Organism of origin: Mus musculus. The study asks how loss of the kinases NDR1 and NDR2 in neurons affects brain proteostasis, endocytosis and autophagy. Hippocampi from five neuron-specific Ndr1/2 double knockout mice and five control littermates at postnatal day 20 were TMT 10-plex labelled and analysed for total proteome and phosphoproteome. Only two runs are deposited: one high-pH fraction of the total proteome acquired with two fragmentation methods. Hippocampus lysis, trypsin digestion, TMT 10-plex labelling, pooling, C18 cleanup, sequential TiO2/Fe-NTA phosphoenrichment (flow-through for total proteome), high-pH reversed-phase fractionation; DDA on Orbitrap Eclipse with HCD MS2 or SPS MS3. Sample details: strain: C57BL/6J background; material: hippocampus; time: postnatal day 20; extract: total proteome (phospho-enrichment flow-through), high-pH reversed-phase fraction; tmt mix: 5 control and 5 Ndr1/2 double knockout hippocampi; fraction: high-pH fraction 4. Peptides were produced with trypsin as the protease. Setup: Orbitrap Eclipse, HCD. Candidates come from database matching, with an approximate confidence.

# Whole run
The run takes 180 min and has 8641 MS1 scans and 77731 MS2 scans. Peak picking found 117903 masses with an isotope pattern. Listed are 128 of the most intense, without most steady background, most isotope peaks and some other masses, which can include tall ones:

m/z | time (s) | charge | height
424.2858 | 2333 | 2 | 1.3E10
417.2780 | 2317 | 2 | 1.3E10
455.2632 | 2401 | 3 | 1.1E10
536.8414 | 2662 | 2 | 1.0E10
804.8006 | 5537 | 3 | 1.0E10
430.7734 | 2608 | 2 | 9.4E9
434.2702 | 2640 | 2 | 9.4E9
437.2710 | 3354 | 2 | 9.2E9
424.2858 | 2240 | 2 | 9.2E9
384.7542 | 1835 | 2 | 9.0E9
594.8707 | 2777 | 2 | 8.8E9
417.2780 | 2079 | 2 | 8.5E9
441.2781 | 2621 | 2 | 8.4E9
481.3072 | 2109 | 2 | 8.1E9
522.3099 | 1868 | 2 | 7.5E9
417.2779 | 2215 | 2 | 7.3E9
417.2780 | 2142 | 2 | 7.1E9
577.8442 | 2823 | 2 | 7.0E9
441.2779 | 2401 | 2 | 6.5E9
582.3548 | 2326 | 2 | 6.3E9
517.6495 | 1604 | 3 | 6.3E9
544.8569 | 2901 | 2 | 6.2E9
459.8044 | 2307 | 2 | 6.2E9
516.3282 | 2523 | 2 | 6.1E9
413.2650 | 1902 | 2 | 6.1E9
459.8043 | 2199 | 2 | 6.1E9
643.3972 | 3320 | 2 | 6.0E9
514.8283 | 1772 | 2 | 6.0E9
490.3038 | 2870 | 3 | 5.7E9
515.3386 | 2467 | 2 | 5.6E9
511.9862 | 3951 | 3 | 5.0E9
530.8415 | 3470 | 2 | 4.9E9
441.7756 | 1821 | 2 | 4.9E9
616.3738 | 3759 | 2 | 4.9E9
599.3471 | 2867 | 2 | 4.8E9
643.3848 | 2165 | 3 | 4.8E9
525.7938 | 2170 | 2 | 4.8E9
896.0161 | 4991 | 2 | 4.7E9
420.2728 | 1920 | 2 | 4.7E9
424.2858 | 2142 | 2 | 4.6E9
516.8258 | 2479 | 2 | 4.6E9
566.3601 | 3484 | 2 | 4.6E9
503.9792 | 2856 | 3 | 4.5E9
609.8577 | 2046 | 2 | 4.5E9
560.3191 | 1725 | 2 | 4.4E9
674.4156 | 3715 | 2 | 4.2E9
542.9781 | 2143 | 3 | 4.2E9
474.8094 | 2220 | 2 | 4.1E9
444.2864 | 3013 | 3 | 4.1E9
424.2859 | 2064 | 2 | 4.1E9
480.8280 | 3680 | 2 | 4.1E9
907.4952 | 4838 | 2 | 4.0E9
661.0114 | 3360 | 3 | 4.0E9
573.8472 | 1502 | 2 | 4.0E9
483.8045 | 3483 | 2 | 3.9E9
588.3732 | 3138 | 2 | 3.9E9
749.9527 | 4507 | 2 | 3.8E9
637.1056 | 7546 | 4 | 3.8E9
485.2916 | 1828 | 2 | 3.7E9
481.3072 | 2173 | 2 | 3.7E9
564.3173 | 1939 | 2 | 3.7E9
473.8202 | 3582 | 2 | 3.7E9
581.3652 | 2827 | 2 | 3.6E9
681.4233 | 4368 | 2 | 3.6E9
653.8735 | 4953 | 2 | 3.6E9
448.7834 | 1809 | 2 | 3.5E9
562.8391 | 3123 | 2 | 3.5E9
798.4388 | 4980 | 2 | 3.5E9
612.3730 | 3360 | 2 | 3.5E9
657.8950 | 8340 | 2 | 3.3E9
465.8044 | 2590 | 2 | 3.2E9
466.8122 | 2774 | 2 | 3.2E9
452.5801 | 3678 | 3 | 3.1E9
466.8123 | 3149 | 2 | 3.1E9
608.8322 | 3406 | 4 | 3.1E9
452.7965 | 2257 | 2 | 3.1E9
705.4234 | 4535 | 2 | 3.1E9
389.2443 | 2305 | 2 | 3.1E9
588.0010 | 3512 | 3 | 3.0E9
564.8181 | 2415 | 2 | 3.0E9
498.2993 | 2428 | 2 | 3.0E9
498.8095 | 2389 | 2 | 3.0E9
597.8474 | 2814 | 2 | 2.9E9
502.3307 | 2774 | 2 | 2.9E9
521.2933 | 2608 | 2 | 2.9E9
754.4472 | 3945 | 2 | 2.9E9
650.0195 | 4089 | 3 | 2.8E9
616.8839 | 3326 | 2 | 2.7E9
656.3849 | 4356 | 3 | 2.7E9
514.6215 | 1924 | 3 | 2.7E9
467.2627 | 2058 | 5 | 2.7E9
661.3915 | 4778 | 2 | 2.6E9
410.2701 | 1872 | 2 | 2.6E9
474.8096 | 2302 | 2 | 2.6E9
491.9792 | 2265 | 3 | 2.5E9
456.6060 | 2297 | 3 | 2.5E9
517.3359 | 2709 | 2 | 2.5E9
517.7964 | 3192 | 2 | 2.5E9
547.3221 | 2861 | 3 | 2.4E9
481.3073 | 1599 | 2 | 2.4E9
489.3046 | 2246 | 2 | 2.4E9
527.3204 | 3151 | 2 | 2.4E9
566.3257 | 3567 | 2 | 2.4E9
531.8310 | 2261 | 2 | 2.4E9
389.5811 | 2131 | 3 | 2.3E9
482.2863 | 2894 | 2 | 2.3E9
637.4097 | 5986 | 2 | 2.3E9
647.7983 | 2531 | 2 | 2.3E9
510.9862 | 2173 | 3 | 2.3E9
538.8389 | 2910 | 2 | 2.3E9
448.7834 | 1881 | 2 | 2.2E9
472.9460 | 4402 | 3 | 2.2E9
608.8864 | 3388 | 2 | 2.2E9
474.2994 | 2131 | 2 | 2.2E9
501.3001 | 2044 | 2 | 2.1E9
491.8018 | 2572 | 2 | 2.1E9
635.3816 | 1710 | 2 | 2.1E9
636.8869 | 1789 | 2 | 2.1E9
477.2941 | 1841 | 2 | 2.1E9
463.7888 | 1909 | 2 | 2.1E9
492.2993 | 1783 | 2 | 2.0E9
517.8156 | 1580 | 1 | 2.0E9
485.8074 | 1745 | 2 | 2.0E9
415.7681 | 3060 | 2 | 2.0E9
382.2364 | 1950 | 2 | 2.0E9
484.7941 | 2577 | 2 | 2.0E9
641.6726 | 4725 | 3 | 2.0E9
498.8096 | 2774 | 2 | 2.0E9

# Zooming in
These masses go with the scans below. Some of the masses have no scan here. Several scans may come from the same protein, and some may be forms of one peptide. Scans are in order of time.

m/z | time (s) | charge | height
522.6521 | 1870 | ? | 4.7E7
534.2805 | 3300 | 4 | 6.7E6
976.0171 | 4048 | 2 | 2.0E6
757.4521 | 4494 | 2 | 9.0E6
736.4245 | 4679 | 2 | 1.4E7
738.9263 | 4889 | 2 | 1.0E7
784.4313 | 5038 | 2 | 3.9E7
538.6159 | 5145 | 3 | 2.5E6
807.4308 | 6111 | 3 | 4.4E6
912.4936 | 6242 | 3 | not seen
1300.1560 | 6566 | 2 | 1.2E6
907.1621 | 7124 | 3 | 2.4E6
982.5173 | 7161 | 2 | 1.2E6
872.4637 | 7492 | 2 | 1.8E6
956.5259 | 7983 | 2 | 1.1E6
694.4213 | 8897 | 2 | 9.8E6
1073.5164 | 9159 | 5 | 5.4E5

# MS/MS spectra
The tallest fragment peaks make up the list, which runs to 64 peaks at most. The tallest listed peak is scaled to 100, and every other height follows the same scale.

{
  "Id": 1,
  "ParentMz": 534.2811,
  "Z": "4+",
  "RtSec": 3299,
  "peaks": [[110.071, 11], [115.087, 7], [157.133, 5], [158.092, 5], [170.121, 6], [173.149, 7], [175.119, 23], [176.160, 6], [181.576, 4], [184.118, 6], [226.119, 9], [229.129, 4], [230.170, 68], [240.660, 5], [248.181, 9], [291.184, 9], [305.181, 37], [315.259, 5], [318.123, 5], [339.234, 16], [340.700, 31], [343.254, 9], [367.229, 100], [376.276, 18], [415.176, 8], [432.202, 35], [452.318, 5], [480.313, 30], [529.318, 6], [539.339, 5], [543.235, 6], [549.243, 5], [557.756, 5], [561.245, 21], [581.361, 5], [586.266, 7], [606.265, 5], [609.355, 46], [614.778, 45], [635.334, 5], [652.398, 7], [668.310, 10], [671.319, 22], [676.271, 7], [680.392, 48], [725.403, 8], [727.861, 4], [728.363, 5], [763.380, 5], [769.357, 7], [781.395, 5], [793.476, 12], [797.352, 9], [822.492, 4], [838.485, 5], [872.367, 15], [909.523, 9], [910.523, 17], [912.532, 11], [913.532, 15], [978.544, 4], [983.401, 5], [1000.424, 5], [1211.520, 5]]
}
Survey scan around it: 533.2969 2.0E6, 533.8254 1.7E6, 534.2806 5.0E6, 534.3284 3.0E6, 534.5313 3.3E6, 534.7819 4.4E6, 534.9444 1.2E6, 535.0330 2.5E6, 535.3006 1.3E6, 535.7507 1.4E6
First choice: (tmt)-HIEALLGGPQGRDEPC(cam)R (prob. 0.99)
From: Cysteine--tRNA ligase, cytoplasmic (Cars1, Q9ER72)
Peak annotations: {"110.07": "imm(H)", "158.09": "y1-NH3", "175.12": "y1", "184.12": "b1++", "226.12": "PQ internal", "230.17": "whole tag", "240.66": "b2++", "305.18": "b3++", "318.12": "y2-NH3", "339.23": "a1", "340.70": "b4++", "367.23": "b1", "415.18": "y3-NH3", "432.20": "y3", "452.32": "a2", "480.31": "b2", "543.24": "y4-H2O", "549.24": "y9-NH3++", "557.76": "y9++", "561.25": "y4", "581.36": "a3", "586.27": "y10++", "606.27": "y11-NH3++", "609.36": "b3", "614.78": "y11++", "652.40": "a4", "671.32": "y12++", "676.27": "y5", "680.39": "b4", "727.86": "y13++", "728.36": "y13++ 13C", "763.38": "y14++", "793.48": "b5", "872.37": "y7-NH3", "1000.42": "y8-NH3", "1211.52": "y11-NH3"}

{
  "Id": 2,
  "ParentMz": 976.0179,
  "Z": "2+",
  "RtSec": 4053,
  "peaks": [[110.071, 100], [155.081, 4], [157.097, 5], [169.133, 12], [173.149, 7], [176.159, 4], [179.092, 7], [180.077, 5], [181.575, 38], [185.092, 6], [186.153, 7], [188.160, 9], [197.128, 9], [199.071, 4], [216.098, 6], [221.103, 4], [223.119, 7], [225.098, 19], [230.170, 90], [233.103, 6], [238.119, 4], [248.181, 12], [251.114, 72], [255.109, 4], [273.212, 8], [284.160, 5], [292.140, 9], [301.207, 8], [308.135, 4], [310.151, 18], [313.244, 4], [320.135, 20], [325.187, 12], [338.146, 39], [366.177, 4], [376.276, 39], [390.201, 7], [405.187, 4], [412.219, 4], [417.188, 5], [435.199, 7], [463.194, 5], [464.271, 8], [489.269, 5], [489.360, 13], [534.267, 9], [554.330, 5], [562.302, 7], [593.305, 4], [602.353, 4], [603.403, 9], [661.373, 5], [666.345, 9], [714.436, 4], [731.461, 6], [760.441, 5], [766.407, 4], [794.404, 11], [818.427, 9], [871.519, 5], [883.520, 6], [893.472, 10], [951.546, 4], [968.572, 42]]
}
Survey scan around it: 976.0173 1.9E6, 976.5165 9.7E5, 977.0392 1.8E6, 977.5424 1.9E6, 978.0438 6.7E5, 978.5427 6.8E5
First choice: (ac)-AHSPVQSGLPGM(ox)QNLK(tmt) (prob. 0.99)
From: Serine/threonine-protein kinase 24 (Stk24, Q99KH8)
Peak annotations: {"110.07": "imm(H)", "155.08": "PG internal", "157.10": "SP-CO internal", "169.13": "PV-CO internal", "185.09": "SP internal", "197.13": "PV internal", "216.10": "QS internal", "223.12": "a2", "225.10": "HS internal", "230.17": "whole tag", "233.10": "b2-H2O", "251.11": "b2", "284.16": "SPV internal", "310.15": "a3", "320.14": "b3-H2O", "325.19": "PVQ internal", "338.15": "b3", "376.28": "y1", "412.22": "SPVQ internal", "417.19": "b4-H2O", "435.20": "b4", "489.36": "y2", "534.27": "b5", "603.40": "y3", "714.44": "y4-NH3", "731.46": "y4", "871.52": "y6-CH4SO", "968.57": "y7-CH4SO"}

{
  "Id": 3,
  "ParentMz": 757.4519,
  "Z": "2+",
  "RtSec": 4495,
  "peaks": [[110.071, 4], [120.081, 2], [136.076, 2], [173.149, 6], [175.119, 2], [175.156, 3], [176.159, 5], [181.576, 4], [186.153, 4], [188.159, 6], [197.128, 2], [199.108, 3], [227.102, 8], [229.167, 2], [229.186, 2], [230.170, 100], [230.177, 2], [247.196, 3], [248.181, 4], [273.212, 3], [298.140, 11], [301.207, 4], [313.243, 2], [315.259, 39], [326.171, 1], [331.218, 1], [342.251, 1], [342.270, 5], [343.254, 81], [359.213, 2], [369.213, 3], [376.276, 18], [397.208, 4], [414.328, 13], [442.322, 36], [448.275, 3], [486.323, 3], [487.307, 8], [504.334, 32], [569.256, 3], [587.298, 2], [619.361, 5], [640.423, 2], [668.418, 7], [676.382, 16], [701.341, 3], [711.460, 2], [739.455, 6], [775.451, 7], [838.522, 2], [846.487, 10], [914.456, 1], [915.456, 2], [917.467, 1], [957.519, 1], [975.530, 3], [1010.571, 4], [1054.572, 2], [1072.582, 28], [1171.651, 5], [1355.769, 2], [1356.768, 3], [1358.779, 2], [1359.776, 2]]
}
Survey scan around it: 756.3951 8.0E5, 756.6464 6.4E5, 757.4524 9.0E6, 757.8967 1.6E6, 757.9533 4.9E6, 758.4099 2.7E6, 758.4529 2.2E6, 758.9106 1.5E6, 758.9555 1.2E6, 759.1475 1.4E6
First choice: (tmt)-LVPEAVGDQK(tmt) (prob. 0.99)
From: Cysteine--tRNA ligase, cytoplasmic (Cars1, Q9ER72)
Peak annotations: {"197.13": "VP internal", "199.11": "PE-CO internal", "227.10": "PE internal", "230.17": "whole tag", "298.14": "PEA internal", "315.26": "a1", "326.17": "VPE internal", "343.25": "b1", "376.28": "y1", "397.21": "VPEA internal", "414.33": "a2", "442.32": "b2", "486.32": "y2-H2O", "487.31": "y2-NH3", "504.33": "y2", "569.26": "PEAVGD internal", "619.36": "y3", "640.42": "a4", "668.42": "b4", "676.38": "y4", "711.46": "a5", "739.46": "b5", "775.45": "y5", "838.52": "b6", "846.49": "y6", "957.52": "y7-H2O", "975.53": "y7", "1010.57": "b8", "1054.57": "y8-H2O", "1072.58": "y8", "1171.65": "y9"}

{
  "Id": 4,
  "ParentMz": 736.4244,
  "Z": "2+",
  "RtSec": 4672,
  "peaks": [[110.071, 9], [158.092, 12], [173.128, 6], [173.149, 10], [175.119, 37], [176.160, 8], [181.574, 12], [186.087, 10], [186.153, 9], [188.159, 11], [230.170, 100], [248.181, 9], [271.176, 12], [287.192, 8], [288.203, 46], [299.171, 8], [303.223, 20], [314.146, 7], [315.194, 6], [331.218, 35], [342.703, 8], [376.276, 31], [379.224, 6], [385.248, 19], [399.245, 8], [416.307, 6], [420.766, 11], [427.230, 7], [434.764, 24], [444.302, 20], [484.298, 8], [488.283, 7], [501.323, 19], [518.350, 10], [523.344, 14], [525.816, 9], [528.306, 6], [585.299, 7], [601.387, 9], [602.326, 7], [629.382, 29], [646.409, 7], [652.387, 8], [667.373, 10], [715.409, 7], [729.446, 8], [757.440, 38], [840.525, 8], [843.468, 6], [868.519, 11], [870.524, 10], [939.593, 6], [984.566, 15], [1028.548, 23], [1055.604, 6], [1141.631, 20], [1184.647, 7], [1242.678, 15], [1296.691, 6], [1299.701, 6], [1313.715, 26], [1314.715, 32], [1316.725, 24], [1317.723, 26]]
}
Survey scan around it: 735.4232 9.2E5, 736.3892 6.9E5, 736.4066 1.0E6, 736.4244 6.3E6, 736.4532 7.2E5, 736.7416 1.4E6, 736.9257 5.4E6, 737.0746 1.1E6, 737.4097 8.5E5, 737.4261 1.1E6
First choice: (tmt)-TLGQQLNAELR (prob. 0.99)
From: Capping protein, Arp2/3 and myosin-I linker protein 2 (Carmil2, Q3V3V9)
Peak annotations: {"158.09": "y1-NH3", "175.12": "y1", "186.09": "GQ internal", "230.17": "whole tag", "271.18": "y2-NH3", "288.20": "y2", "299.17": "LGQ internal", "303.22": "a1", "314.15": "GQQ internal", "331.22": "b1", "416.31": "a2", "427.23": "LGQQ internal", "444.30": "b2", "488.28": "y4", "501.32": "b3", "585.30": "y5-NH3", "601.39": "a4", "602.33": "y5", "629.38": "b4", "715.41": "y6", "729.45": "a5", "757.44": "b5", "843.47": "y7", "870.52": "b6", "984.57": "b7", "1028.55": "y9", "1055.60": "b8", "1141.63": "y10", "1184.65": "b9"}

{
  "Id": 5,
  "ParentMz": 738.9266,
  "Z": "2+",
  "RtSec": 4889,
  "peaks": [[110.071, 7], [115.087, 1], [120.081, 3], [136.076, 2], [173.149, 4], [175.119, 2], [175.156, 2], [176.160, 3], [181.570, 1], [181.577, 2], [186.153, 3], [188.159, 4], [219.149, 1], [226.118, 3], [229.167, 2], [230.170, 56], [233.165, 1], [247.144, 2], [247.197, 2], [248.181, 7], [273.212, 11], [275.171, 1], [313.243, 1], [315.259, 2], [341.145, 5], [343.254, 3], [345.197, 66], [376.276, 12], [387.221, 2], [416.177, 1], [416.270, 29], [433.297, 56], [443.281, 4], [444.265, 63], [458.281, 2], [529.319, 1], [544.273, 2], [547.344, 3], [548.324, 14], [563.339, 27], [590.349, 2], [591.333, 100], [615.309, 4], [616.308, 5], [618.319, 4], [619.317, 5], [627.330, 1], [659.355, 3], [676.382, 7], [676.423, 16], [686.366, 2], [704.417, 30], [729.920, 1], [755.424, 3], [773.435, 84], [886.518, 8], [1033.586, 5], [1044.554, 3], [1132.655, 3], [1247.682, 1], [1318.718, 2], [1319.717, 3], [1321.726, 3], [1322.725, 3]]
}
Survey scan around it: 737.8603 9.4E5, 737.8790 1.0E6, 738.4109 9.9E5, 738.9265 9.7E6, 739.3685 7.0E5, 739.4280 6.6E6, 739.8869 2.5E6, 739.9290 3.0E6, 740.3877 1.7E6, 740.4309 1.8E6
First choice: (tmt)-DVFIPQDGK(tmt) (prob. 0.99)
From: Cysteine--tRNA ligase, cytoplasmic (Cars1, Q9ER72)
Peak annotations: {"120.08": "imm(F)", "219.15": "VF-CO internal", "226.12": "PQ internal", "230.17": "whole tag", "247.14": "VF internal", "341.15": "PQD internal", "345.20": "b1", "376.28": "y1", "387.22": "y5++", "416.27": "a2", "433.30": "y2", "444.27": "b2", "548.32": "y3", "563.34": "a3", "591.33": "b3", "659.36": "y4-NH3", "676.38": "y4", "676.42": "a4", "704.42": "b4", "729.92": "precursor-H2O++", "755.42": "y5-H2O", "773.44": "y5", "886.52": "y6", "1033.59": "y7", "1044.55": "b7", "1132.66": "y8"}

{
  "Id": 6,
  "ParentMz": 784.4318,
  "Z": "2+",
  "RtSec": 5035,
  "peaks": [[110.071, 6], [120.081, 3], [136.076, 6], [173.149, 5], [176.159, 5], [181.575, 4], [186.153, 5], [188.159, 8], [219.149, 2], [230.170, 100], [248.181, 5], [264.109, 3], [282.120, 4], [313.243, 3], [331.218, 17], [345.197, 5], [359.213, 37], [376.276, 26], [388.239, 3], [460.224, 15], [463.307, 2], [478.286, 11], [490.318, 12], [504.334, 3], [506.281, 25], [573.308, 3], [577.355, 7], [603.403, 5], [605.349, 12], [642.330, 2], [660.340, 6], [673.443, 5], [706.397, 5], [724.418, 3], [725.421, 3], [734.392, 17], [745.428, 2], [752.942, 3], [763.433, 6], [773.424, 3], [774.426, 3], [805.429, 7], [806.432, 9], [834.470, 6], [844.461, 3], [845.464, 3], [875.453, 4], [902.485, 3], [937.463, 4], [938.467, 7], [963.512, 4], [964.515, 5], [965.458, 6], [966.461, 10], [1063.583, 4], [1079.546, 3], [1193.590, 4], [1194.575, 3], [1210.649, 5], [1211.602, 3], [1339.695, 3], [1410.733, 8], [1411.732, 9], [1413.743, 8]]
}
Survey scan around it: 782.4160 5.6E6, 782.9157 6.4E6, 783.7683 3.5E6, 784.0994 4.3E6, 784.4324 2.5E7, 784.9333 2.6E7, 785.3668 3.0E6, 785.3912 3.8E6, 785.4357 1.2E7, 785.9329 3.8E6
First choice: (tmt)-EFVEAC(cam)LNK(tmt) (prob. 0.99)
From: Serine/threonine-protein kinase 24 (Stk24, Q99KH8) (or a close relative)
Peak annotations: {"120.08": "imm(F)", "230.17": "whole tag", "331.22": "a1", "359.21": "b1", "376.28": "y1", "478.29": "a2", "490.32": "y2", "506.28": "b2", "577.36": "a3", "603.40": "y3", "605.35": "b3", "706.40": "a4", "734.39": "b4", "763.43": "y4", "805.43": "b5", "834.47": "y5", "937.46": "a6", "963.51": "y6", "964.52": "y6 13C", "965.46": "b6"}

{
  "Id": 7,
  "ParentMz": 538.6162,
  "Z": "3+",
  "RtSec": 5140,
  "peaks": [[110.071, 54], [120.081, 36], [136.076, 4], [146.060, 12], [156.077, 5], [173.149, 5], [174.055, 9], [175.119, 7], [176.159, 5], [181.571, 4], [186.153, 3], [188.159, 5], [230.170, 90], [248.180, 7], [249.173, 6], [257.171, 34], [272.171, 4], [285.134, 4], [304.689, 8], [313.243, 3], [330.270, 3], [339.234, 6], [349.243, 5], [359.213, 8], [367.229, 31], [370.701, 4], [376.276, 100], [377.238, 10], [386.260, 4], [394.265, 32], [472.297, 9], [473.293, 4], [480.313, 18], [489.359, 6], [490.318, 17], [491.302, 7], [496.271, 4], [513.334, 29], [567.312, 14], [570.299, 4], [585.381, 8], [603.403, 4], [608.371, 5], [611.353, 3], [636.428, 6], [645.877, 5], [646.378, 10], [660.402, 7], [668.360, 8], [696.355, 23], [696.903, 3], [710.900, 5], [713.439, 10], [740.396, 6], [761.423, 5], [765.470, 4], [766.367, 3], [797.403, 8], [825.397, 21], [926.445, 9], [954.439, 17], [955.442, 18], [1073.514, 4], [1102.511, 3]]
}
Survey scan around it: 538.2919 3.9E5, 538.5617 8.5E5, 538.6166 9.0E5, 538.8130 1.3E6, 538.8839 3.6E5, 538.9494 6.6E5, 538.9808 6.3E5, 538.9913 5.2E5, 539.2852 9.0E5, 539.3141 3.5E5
First choice: (tmt)-FW(kyn)EEEFHK(tmt) (prob. 0.90)
From: Cysteine--tRNA ligase, cytoplasmic (Cars1, Q9ER72)
Peak annotations: {"110.07": "imm(H)", "120.08": "imm(F)", "230.17": "whole tag", "257.17": "y2++", "285.13": "FH internal", "349.24": "a1", "376.28": "y1", "377.24": "b1", "513.33": "y2", "567.31": "b2", "660.40": "y3", "668.36": "a3", "696.36": "b3", "797.40": "a4", "825.40": "b4", "926.45": "a5", "954.44": "b5", "955.44": "b5 13C"}

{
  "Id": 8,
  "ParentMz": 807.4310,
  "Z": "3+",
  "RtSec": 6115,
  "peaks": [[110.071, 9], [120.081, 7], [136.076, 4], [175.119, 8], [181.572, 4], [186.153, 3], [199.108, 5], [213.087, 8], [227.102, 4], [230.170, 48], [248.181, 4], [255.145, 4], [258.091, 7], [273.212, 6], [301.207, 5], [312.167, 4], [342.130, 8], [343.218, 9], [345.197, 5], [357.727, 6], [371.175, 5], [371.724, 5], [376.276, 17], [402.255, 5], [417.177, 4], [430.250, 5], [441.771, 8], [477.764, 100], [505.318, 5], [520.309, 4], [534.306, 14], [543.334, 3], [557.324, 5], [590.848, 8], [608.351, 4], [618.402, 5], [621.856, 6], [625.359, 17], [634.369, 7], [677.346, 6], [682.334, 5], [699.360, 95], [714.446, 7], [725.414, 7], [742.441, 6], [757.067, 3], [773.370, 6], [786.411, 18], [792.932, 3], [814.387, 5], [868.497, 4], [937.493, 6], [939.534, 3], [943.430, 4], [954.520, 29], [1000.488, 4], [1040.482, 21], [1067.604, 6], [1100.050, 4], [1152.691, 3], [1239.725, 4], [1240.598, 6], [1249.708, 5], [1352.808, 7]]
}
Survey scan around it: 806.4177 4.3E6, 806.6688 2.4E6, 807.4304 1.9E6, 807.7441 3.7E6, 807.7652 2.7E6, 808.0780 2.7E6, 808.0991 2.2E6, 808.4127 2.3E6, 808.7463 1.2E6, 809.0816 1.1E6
First choice: (tmt)-RTSPAPDILSLPEDPC(cam)LGPR (prob. 0.99)
From: Capping protein, Arp2/3 and myosin-I linker protein 2 (Carmil2, Q3V3V9)
Peak annotations: {"175.12": "y1", "199.11": "PE-CO internal", "213.09": "PD internal", "227.10": "PE internal", "230.17": "whole tag", "255.15": "y2-NH3", "258.09": "PC(cam) internal", "312.17": "y3-NH3", "342.13": "PED internal", "371.18": "PC(cam)L internal", "371.72": "b5++", "477.76": "b7++", "534.31": "b8++", "557.32": "b3-NH3", "590.85": "b9++", "625.36": "b10-H2O++", "634.37": "b10++", "677.35": "y12++", "682.33": "y6-NH3", "699.36": "y6", "714.45": "a5", "725.41": "b5-NH3", "742.44": "b5", "814.39": "y7", "937.49": "b7-NH3", "943.43": "y8", "954.52": "b7", "1040.48": "y9", "1067.60": "b8", "1240.60": "y11", "1249.71": "b10-H2O"}

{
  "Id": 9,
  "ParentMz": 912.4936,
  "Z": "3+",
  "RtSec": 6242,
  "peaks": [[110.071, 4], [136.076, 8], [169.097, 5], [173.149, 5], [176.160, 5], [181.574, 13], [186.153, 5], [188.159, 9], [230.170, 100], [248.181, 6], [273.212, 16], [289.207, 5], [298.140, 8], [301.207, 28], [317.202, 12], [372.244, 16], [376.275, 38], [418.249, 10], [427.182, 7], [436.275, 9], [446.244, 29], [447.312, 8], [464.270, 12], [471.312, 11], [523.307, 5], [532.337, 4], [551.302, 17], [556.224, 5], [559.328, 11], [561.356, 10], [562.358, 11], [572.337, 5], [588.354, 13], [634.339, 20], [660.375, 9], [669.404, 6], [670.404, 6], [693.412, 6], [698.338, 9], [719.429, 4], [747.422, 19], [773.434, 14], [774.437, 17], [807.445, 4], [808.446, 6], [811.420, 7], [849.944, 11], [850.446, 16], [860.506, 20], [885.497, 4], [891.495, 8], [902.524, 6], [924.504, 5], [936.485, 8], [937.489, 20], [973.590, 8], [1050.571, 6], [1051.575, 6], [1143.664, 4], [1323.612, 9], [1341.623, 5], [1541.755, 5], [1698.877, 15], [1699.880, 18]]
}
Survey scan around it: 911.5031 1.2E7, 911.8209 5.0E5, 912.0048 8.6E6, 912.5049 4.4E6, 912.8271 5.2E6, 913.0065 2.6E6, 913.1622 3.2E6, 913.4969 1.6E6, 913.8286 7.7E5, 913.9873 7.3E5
First choice: (tmt)-AYSM(ox)ILLPAEEEAAVGTRPDK(tmt) (prob. 0.99)
From: Capping protein, Arp2/3 and myosin-I linker protein 2 (Carmil2, Q3V3V9)
Peak annotations: {"136.08": "imm(Y)", "230.17": "whole tag", "273.21": "a1", "298.14": "PAE internal", "301.21": "b1", "376.28": "y1", "427.18": "PAEE internal", "436.28": "a2", "464.27": "b2", "523.31": "a3", "551.30": "b3", "556.22": "PAEEE internal", "572.34": "y9++", "588.35": "y3", "634.34": "b4-CH4SO", "698.34": "b4", "747.42": "b5-CH4SO", "811.42": "b5", "849.94": "y14++", "850.45": "y14++ 13C", "860.51": "b6-CH4SO", "885.50": "y6-NH3", "902.52": "y6", "924.50": "b6", "973.59": "b7-CH4SO", "1143.66": "y9", "1698.88": "y14", "1699.88": "y14 13C"}

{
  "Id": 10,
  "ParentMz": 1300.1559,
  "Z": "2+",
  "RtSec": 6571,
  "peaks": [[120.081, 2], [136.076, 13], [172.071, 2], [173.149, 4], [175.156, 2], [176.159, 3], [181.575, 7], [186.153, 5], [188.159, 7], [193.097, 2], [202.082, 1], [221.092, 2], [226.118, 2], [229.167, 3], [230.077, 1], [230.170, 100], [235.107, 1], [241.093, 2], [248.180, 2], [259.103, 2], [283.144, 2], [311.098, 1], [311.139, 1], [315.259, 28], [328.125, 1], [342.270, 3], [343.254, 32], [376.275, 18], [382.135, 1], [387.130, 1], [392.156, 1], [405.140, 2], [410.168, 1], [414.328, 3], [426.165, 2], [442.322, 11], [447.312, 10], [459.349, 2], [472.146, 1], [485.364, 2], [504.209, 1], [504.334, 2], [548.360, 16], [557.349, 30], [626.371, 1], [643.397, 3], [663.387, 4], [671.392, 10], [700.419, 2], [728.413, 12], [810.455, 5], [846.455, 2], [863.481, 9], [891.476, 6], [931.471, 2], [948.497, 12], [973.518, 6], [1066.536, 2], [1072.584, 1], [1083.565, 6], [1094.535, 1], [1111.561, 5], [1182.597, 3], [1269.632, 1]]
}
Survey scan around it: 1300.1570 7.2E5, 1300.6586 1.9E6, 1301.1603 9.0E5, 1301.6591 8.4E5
First choice: (tmt)-IVDNGYGYASNGSVYFDTAK(tmt) (prob. 0.99)
From: Cysteine--tRNA ligase, cytoplasmic (Cars1, Q9ER72)
Peak annotations: {"120.08": "imm(F)", "136.08": "imm(Y)", "172.07": "NG internal", "193.10": "GY-CO internal", "202.08": "SN internal", "221.09": "GY internal", "230.08": "DN internal", "230.17": "whole tag", "235.11": "YA internal", "241.09": "SNG-H2O internal", "259.10": "SNG internal", "283.14": "YF-CO internal", "311.14": "YF internal", "315.26": "a1", "343.25": "b1", "376.28": "y1", "392.16": "NGYG internal", "414.33": "a2", "426.17": "YFD internal", "442.32": "b2", "447.31": "y2", "548.36": "y3", "557.35": "b3", "643.40": "a4", "663.39": "y4", "671.39": "b4", "700.42": "a5", "728.41": "b5", "810.46": "y5", "863.48": "a6", "891.48": "b6", "931.47": "b7-NH3", "948.50": "b7", "973.52": "y6", "1072.58": "y7", "1083.57": "a8", "1094.54": "b8-NH3", "1111.56": "b8", "1182.60": "b9", "1269.63": "b10"}

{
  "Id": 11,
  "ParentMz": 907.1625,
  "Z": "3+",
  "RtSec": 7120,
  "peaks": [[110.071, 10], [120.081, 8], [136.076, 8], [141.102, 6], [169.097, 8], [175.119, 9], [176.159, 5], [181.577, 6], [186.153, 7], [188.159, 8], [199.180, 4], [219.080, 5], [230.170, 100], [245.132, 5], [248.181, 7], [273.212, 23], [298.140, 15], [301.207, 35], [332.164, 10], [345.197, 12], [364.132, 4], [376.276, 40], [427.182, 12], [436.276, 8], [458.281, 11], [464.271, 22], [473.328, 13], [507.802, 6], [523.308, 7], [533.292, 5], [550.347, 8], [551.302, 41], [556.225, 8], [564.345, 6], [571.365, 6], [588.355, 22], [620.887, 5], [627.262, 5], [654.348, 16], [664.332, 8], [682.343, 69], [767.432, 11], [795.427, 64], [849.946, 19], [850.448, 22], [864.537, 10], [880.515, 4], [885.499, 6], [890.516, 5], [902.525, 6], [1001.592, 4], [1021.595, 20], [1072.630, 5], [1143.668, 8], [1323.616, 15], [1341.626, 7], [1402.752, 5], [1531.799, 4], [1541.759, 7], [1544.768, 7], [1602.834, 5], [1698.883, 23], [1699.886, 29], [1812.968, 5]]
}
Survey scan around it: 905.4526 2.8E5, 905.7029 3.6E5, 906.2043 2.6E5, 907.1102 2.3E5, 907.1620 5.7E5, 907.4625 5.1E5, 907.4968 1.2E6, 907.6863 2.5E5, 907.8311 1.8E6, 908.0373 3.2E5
Against scan 9, the neutral mass is about 15.99 Da lighter. Recurring here: that scan's b2, b3, y1, y3, y6, y9, y14 and y14++. Shifted by that mass: that scan's b4 to 682.34, b5 to 795.43.
First choice: (tmt)-AYSMILLPAEEEAAVGTRPDK(tmt) (prob. 0.99)
From: Capping protein, Arp2/3 and myosin-I linker protein 2 (Carmil2, Q3V3V9)
Peak annotations: {"136.08": "imm(Y)", "141.10": "PA-CO internal", "169.10": "PA internal", "219.08": "SM internal", "230.17": "whole tag", "245.13": "MI internal", "273.21": "a1", "298.14": "PAE internal", "301.21": "b1", "332.16": "SMI internal", "376.28": "y1", "427.18": "PAEE internal", "436.28": "a2", "464.27": "b2", "523.31": "a3", "533.29": "b3-H2O", "551.30": "b3", "556.23": "PAEEE internal", "588.36": "y3", "627.26": "PAEEEA internal", "654.35": "a4", "664.33": "b4-H2O", "682.34": "b4", "767.43": "a5", "795.43": "b5", "849.95": "y14++", "850.45": "y14++ 13C", "885.50": "y6-NH3", "902.53": "y6", "1001.59": "y7", "1021.60": "b7", "1072.63": "y8", "1143.67": "y9", "1698.88": "y14", "1699.89": "y14 13C"}

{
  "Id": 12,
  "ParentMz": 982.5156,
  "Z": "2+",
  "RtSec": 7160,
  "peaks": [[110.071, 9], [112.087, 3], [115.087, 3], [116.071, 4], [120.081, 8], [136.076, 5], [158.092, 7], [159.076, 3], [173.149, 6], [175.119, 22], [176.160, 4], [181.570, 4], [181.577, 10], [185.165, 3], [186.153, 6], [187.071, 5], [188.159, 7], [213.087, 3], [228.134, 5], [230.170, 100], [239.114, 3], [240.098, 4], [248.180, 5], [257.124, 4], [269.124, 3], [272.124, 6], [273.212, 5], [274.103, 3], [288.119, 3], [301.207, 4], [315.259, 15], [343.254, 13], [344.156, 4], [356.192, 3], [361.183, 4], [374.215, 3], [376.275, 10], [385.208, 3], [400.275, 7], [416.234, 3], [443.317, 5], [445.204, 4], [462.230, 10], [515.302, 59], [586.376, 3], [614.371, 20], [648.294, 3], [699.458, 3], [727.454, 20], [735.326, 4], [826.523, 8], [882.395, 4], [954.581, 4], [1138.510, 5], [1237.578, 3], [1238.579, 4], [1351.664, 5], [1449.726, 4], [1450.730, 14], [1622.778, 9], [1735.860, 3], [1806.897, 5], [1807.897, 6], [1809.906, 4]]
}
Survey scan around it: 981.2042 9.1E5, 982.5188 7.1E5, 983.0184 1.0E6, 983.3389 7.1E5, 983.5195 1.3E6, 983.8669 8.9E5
First choice: (tmt)-IGDVLVQQFSGETGER (prob. 0.99)
From: Rho guanine nucleotide exchange factor 18 (Arhgef18, Q6P9R4)
Peak annotations: {"112.09": "imm(R-NH3)", "120.08": "imm(F)", "158.09": "y1-NH3", "159.08": "TG internal", "175.12": "y1", "187.07": "GE internal", "228.13": "VQ internal", "230.17": "whole tag", "257.12": "QQ internal", "272.12": "GDV internal", "274.10": "SGE internal", "288.12": "GET internal", "315.26": "a1", "343.25": "b1", "344.16": "y3-NH3", "356.19": "VQQ internal", "361.18": "y3", "385.21": "GDVL internal", "400.28": "b2", "445.20": "y4-NH3", "462.23": "y4", "515.30": "b3", "586.38": "a4", "614.37": "b4", "648.29": "y6", "699.46": "a5", "727.45": "b5", "735.33": "y7", "826.52": "b6", "882.40": "y8", "954.58": "b7", "1138.51": "y10", "1237.58": "y11", "1238.58": "y11 13C", "1449.73": "y13"}

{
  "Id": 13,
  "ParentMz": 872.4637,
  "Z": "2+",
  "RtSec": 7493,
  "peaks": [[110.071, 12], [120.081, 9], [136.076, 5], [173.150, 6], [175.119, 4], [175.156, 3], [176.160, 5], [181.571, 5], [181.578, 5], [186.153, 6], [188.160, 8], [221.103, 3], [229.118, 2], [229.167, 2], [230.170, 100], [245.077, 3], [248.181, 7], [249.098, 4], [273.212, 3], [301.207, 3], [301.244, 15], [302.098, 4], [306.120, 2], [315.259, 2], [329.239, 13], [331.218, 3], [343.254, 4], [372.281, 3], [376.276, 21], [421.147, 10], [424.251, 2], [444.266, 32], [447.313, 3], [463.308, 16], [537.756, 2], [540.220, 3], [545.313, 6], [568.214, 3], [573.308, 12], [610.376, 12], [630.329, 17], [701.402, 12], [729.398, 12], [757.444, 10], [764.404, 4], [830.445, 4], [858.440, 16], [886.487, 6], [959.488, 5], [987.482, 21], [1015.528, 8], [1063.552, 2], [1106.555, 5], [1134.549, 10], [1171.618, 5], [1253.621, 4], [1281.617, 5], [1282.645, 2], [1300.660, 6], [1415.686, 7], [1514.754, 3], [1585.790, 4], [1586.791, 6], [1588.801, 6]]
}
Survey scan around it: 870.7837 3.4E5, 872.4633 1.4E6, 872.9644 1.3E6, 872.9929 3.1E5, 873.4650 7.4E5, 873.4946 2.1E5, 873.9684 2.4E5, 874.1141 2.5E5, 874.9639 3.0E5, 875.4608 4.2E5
First choice: (tmt)-VDEGVEEFFSK(tmt) (prob. 0.99)
From: Capping protein, Arp2/3 and myosin-I linker protein 2 (Carmil2, Q3V3V9)
Peak annotations: {"120.08": "imm(F)", "229.12": "VE internal", "230.17": "whole tag", "245.08": "DE internal", "301.24": "a1", "302.10": "DEG internal", "329.24": "b1", "376.28": "y1", "444.27": "b2", "463.31": "y2", "545.31": "a3", "573.31": "b3", "610.38": "y3", "630.33": "b4", "701.40": "a5", "729.40": "b5", "757.44": "y4", "830.45": "a6", "858.44": "b6", "886.49": "y5", "959.49": "a7", "987.48": "b7", "1015.53": "y6", "1106.56": "a8", "1134.55": "b8", "1171.62": "y8", "1253.62": "a9", "1281.62": "b9", "1282.65": "y9-H2O", "1300.66": "y9", "1415.69": "y10"}

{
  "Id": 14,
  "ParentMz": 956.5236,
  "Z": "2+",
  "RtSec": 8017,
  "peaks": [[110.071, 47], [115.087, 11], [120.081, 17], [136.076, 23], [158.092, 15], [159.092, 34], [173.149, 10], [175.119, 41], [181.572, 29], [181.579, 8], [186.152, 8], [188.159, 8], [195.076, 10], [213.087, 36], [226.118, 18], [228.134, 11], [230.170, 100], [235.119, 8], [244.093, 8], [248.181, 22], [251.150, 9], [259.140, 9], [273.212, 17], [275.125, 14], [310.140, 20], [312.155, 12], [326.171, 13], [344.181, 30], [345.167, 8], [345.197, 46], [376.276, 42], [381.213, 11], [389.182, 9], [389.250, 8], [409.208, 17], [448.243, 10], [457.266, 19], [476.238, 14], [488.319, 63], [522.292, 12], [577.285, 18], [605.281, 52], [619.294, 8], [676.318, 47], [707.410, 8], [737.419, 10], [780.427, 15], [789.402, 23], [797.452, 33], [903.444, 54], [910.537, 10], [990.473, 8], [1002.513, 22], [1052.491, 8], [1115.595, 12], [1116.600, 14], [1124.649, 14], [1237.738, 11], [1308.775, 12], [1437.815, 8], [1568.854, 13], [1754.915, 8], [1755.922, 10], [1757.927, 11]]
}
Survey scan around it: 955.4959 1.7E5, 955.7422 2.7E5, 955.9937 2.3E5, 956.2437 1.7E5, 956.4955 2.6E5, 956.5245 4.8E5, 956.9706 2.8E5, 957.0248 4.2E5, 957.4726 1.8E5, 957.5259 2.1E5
First choice: (tmt)-DMEALNVLPPDVLTR (prob. 0.99)
From: Cysteine--tRNA ligase, cytoplasmic (Cars1, Q9ER72)
Peak annotations: {"158.09": "y1-NH3", "175.12": "y1", "230.17": "whole tag", "259.14": "y2-NH3", "310.14": "PPD internal", "312.16": "PDV internal", "345.20": "b1", "389.25": "y3", "409.21": "PPDV internal", "448.24": "a2", "476.24": "b2", "488.32": "y4", "522.29": "PPDVL internal", "577.29": "a3", "605.28": "b3", "676.32": "b4", "780.43": "y7-NH3", "789.40": "b5", "797.45": "y7", "903.44": "b6", "910.54": "y8", "1002.51": "b7", "1115.60": "b8", "1116.60": "b8 13C"}

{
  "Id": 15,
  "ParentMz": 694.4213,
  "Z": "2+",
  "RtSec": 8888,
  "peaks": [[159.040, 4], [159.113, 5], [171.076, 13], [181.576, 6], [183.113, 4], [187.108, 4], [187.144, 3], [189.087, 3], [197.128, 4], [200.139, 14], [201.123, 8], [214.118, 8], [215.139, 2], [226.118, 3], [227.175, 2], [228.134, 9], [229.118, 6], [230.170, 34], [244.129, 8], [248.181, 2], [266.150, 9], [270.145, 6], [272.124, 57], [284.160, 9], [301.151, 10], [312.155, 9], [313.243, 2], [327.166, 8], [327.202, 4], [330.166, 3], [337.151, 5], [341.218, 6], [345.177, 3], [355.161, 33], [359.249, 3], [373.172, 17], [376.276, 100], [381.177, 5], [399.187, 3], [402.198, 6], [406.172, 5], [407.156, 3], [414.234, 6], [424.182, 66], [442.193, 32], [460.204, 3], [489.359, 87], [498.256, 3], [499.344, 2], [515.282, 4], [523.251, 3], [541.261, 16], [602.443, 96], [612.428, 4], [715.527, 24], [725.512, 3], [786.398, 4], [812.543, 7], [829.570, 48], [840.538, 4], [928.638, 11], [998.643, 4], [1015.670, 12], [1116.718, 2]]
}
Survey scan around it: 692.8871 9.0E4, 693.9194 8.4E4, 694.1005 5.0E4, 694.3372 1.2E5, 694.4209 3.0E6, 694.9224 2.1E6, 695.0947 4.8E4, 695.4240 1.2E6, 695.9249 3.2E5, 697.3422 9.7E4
First choice: no peptide assigned

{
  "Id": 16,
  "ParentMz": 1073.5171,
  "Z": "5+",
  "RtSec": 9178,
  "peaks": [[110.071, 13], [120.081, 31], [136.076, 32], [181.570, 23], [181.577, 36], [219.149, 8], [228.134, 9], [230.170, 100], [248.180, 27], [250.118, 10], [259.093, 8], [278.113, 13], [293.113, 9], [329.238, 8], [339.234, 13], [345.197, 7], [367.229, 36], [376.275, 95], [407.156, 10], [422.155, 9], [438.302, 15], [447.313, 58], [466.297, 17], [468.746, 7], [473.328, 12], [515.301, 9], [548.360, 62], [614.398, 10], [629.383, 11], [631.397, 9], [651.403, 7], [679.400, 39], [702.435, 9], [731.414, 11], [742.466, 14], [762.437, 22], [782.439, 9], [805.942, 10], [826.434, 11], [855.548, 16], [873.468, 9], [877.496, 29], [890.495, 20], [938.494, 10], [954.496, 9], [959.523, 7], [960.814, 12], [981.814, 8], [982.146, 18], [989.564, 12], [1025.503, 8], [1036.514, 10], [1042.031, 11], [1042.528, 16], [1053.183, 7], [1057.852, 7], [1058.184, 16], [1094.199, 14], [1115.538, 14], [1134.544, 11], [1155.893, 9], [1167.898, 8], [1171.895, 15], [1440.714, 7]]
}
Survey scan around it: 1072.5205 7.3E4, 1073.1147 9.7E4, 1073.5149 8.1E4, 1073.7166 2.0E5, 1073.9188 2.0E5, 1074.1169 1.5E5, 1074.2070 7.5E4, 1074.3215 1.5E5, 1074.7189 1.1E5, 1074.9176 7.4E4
First choice: no reliable match

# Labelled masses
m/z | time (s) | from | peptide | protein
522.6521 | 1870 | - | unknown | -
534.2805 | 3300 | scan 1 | (tmt)-HIEALLGGPQGRDEPC(cam)R | Cars1
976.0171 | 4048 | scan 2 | (ac)-AHSPVQSGLPGM(ox)QNLK(tmt) | Stk24
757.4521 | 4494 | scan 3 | (tmt)-LVPEAVGDQK(tmt) | Cars1
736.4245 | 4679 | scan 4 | (tmt)-TLGQQLNAELR | Carmil2
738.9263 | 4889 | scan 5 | (tmt)-DVFIPQDGK(tmt) | Cars1
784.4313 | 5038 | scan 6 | (tmt)-EFVEAC(cam)LNK(tmt) | Stk24 (or a close relative)
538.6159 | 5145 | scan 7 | (tmt)-FW(kyn)EEEFHK(tmt) | Cars1
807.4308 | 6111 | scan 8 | (tmt)-RTSPAPDILSLPEDPC(cam)LGPR | Carmil2
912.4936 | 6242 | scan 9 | (tmt)-AYSM(ox)ILLPAEEEAAVGTRPDK(tmt) | Carmil2
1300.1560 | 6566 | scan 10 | (tmt)-IVDNGYGYASNGSVYFDTAK(tmt) | Cars1
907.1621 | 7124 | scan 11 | (tmt)-AYSMILLPAEEEAAVGTRPDK(tmt) | Carmil2
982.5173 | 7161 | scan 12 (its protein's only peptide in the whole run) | (tmt)-IGDVLVQQFSGETGER | Arhgef18 (rests on one peptide)
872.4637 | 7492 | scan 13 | (tmt)-VDEGVEEFFSK(tmt) | Carmil2
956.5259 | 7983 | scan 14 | (tmt)-DMEALNVLPPDVLTR | Cars1
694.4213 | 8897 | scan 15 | unknown | -
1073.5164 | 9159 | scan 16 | unknown | -

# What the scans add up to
- Scans 1, 3, 5, 7, 10 and 14: 6 peptides of Cysteine--tRNA ligase, cytoplasmic (Cars1, Q9ER72). These scans cover residues 72-88, 123-131, 301-323, 338-357 and 369-378 of its 831 residues.
- Scans 2 and 6: 2 peptides of Serine/threonine-protein kinase 24 (Stk24, Q99KH8). These scans cover residues 2-17 and 249-257 of its 431 residues. 1 of the peptides could also come from a close relative.
- Scans 4, 8, 9, 11 and 13: 4 peptides of Capping protein, Arp2/3 and myosin-I linker protein 2 (Carmil2, Q3V3V9). These scans cover residues 944-954, 1062-1082, 1179-1189 and 1212-1231 of its 1296 residues.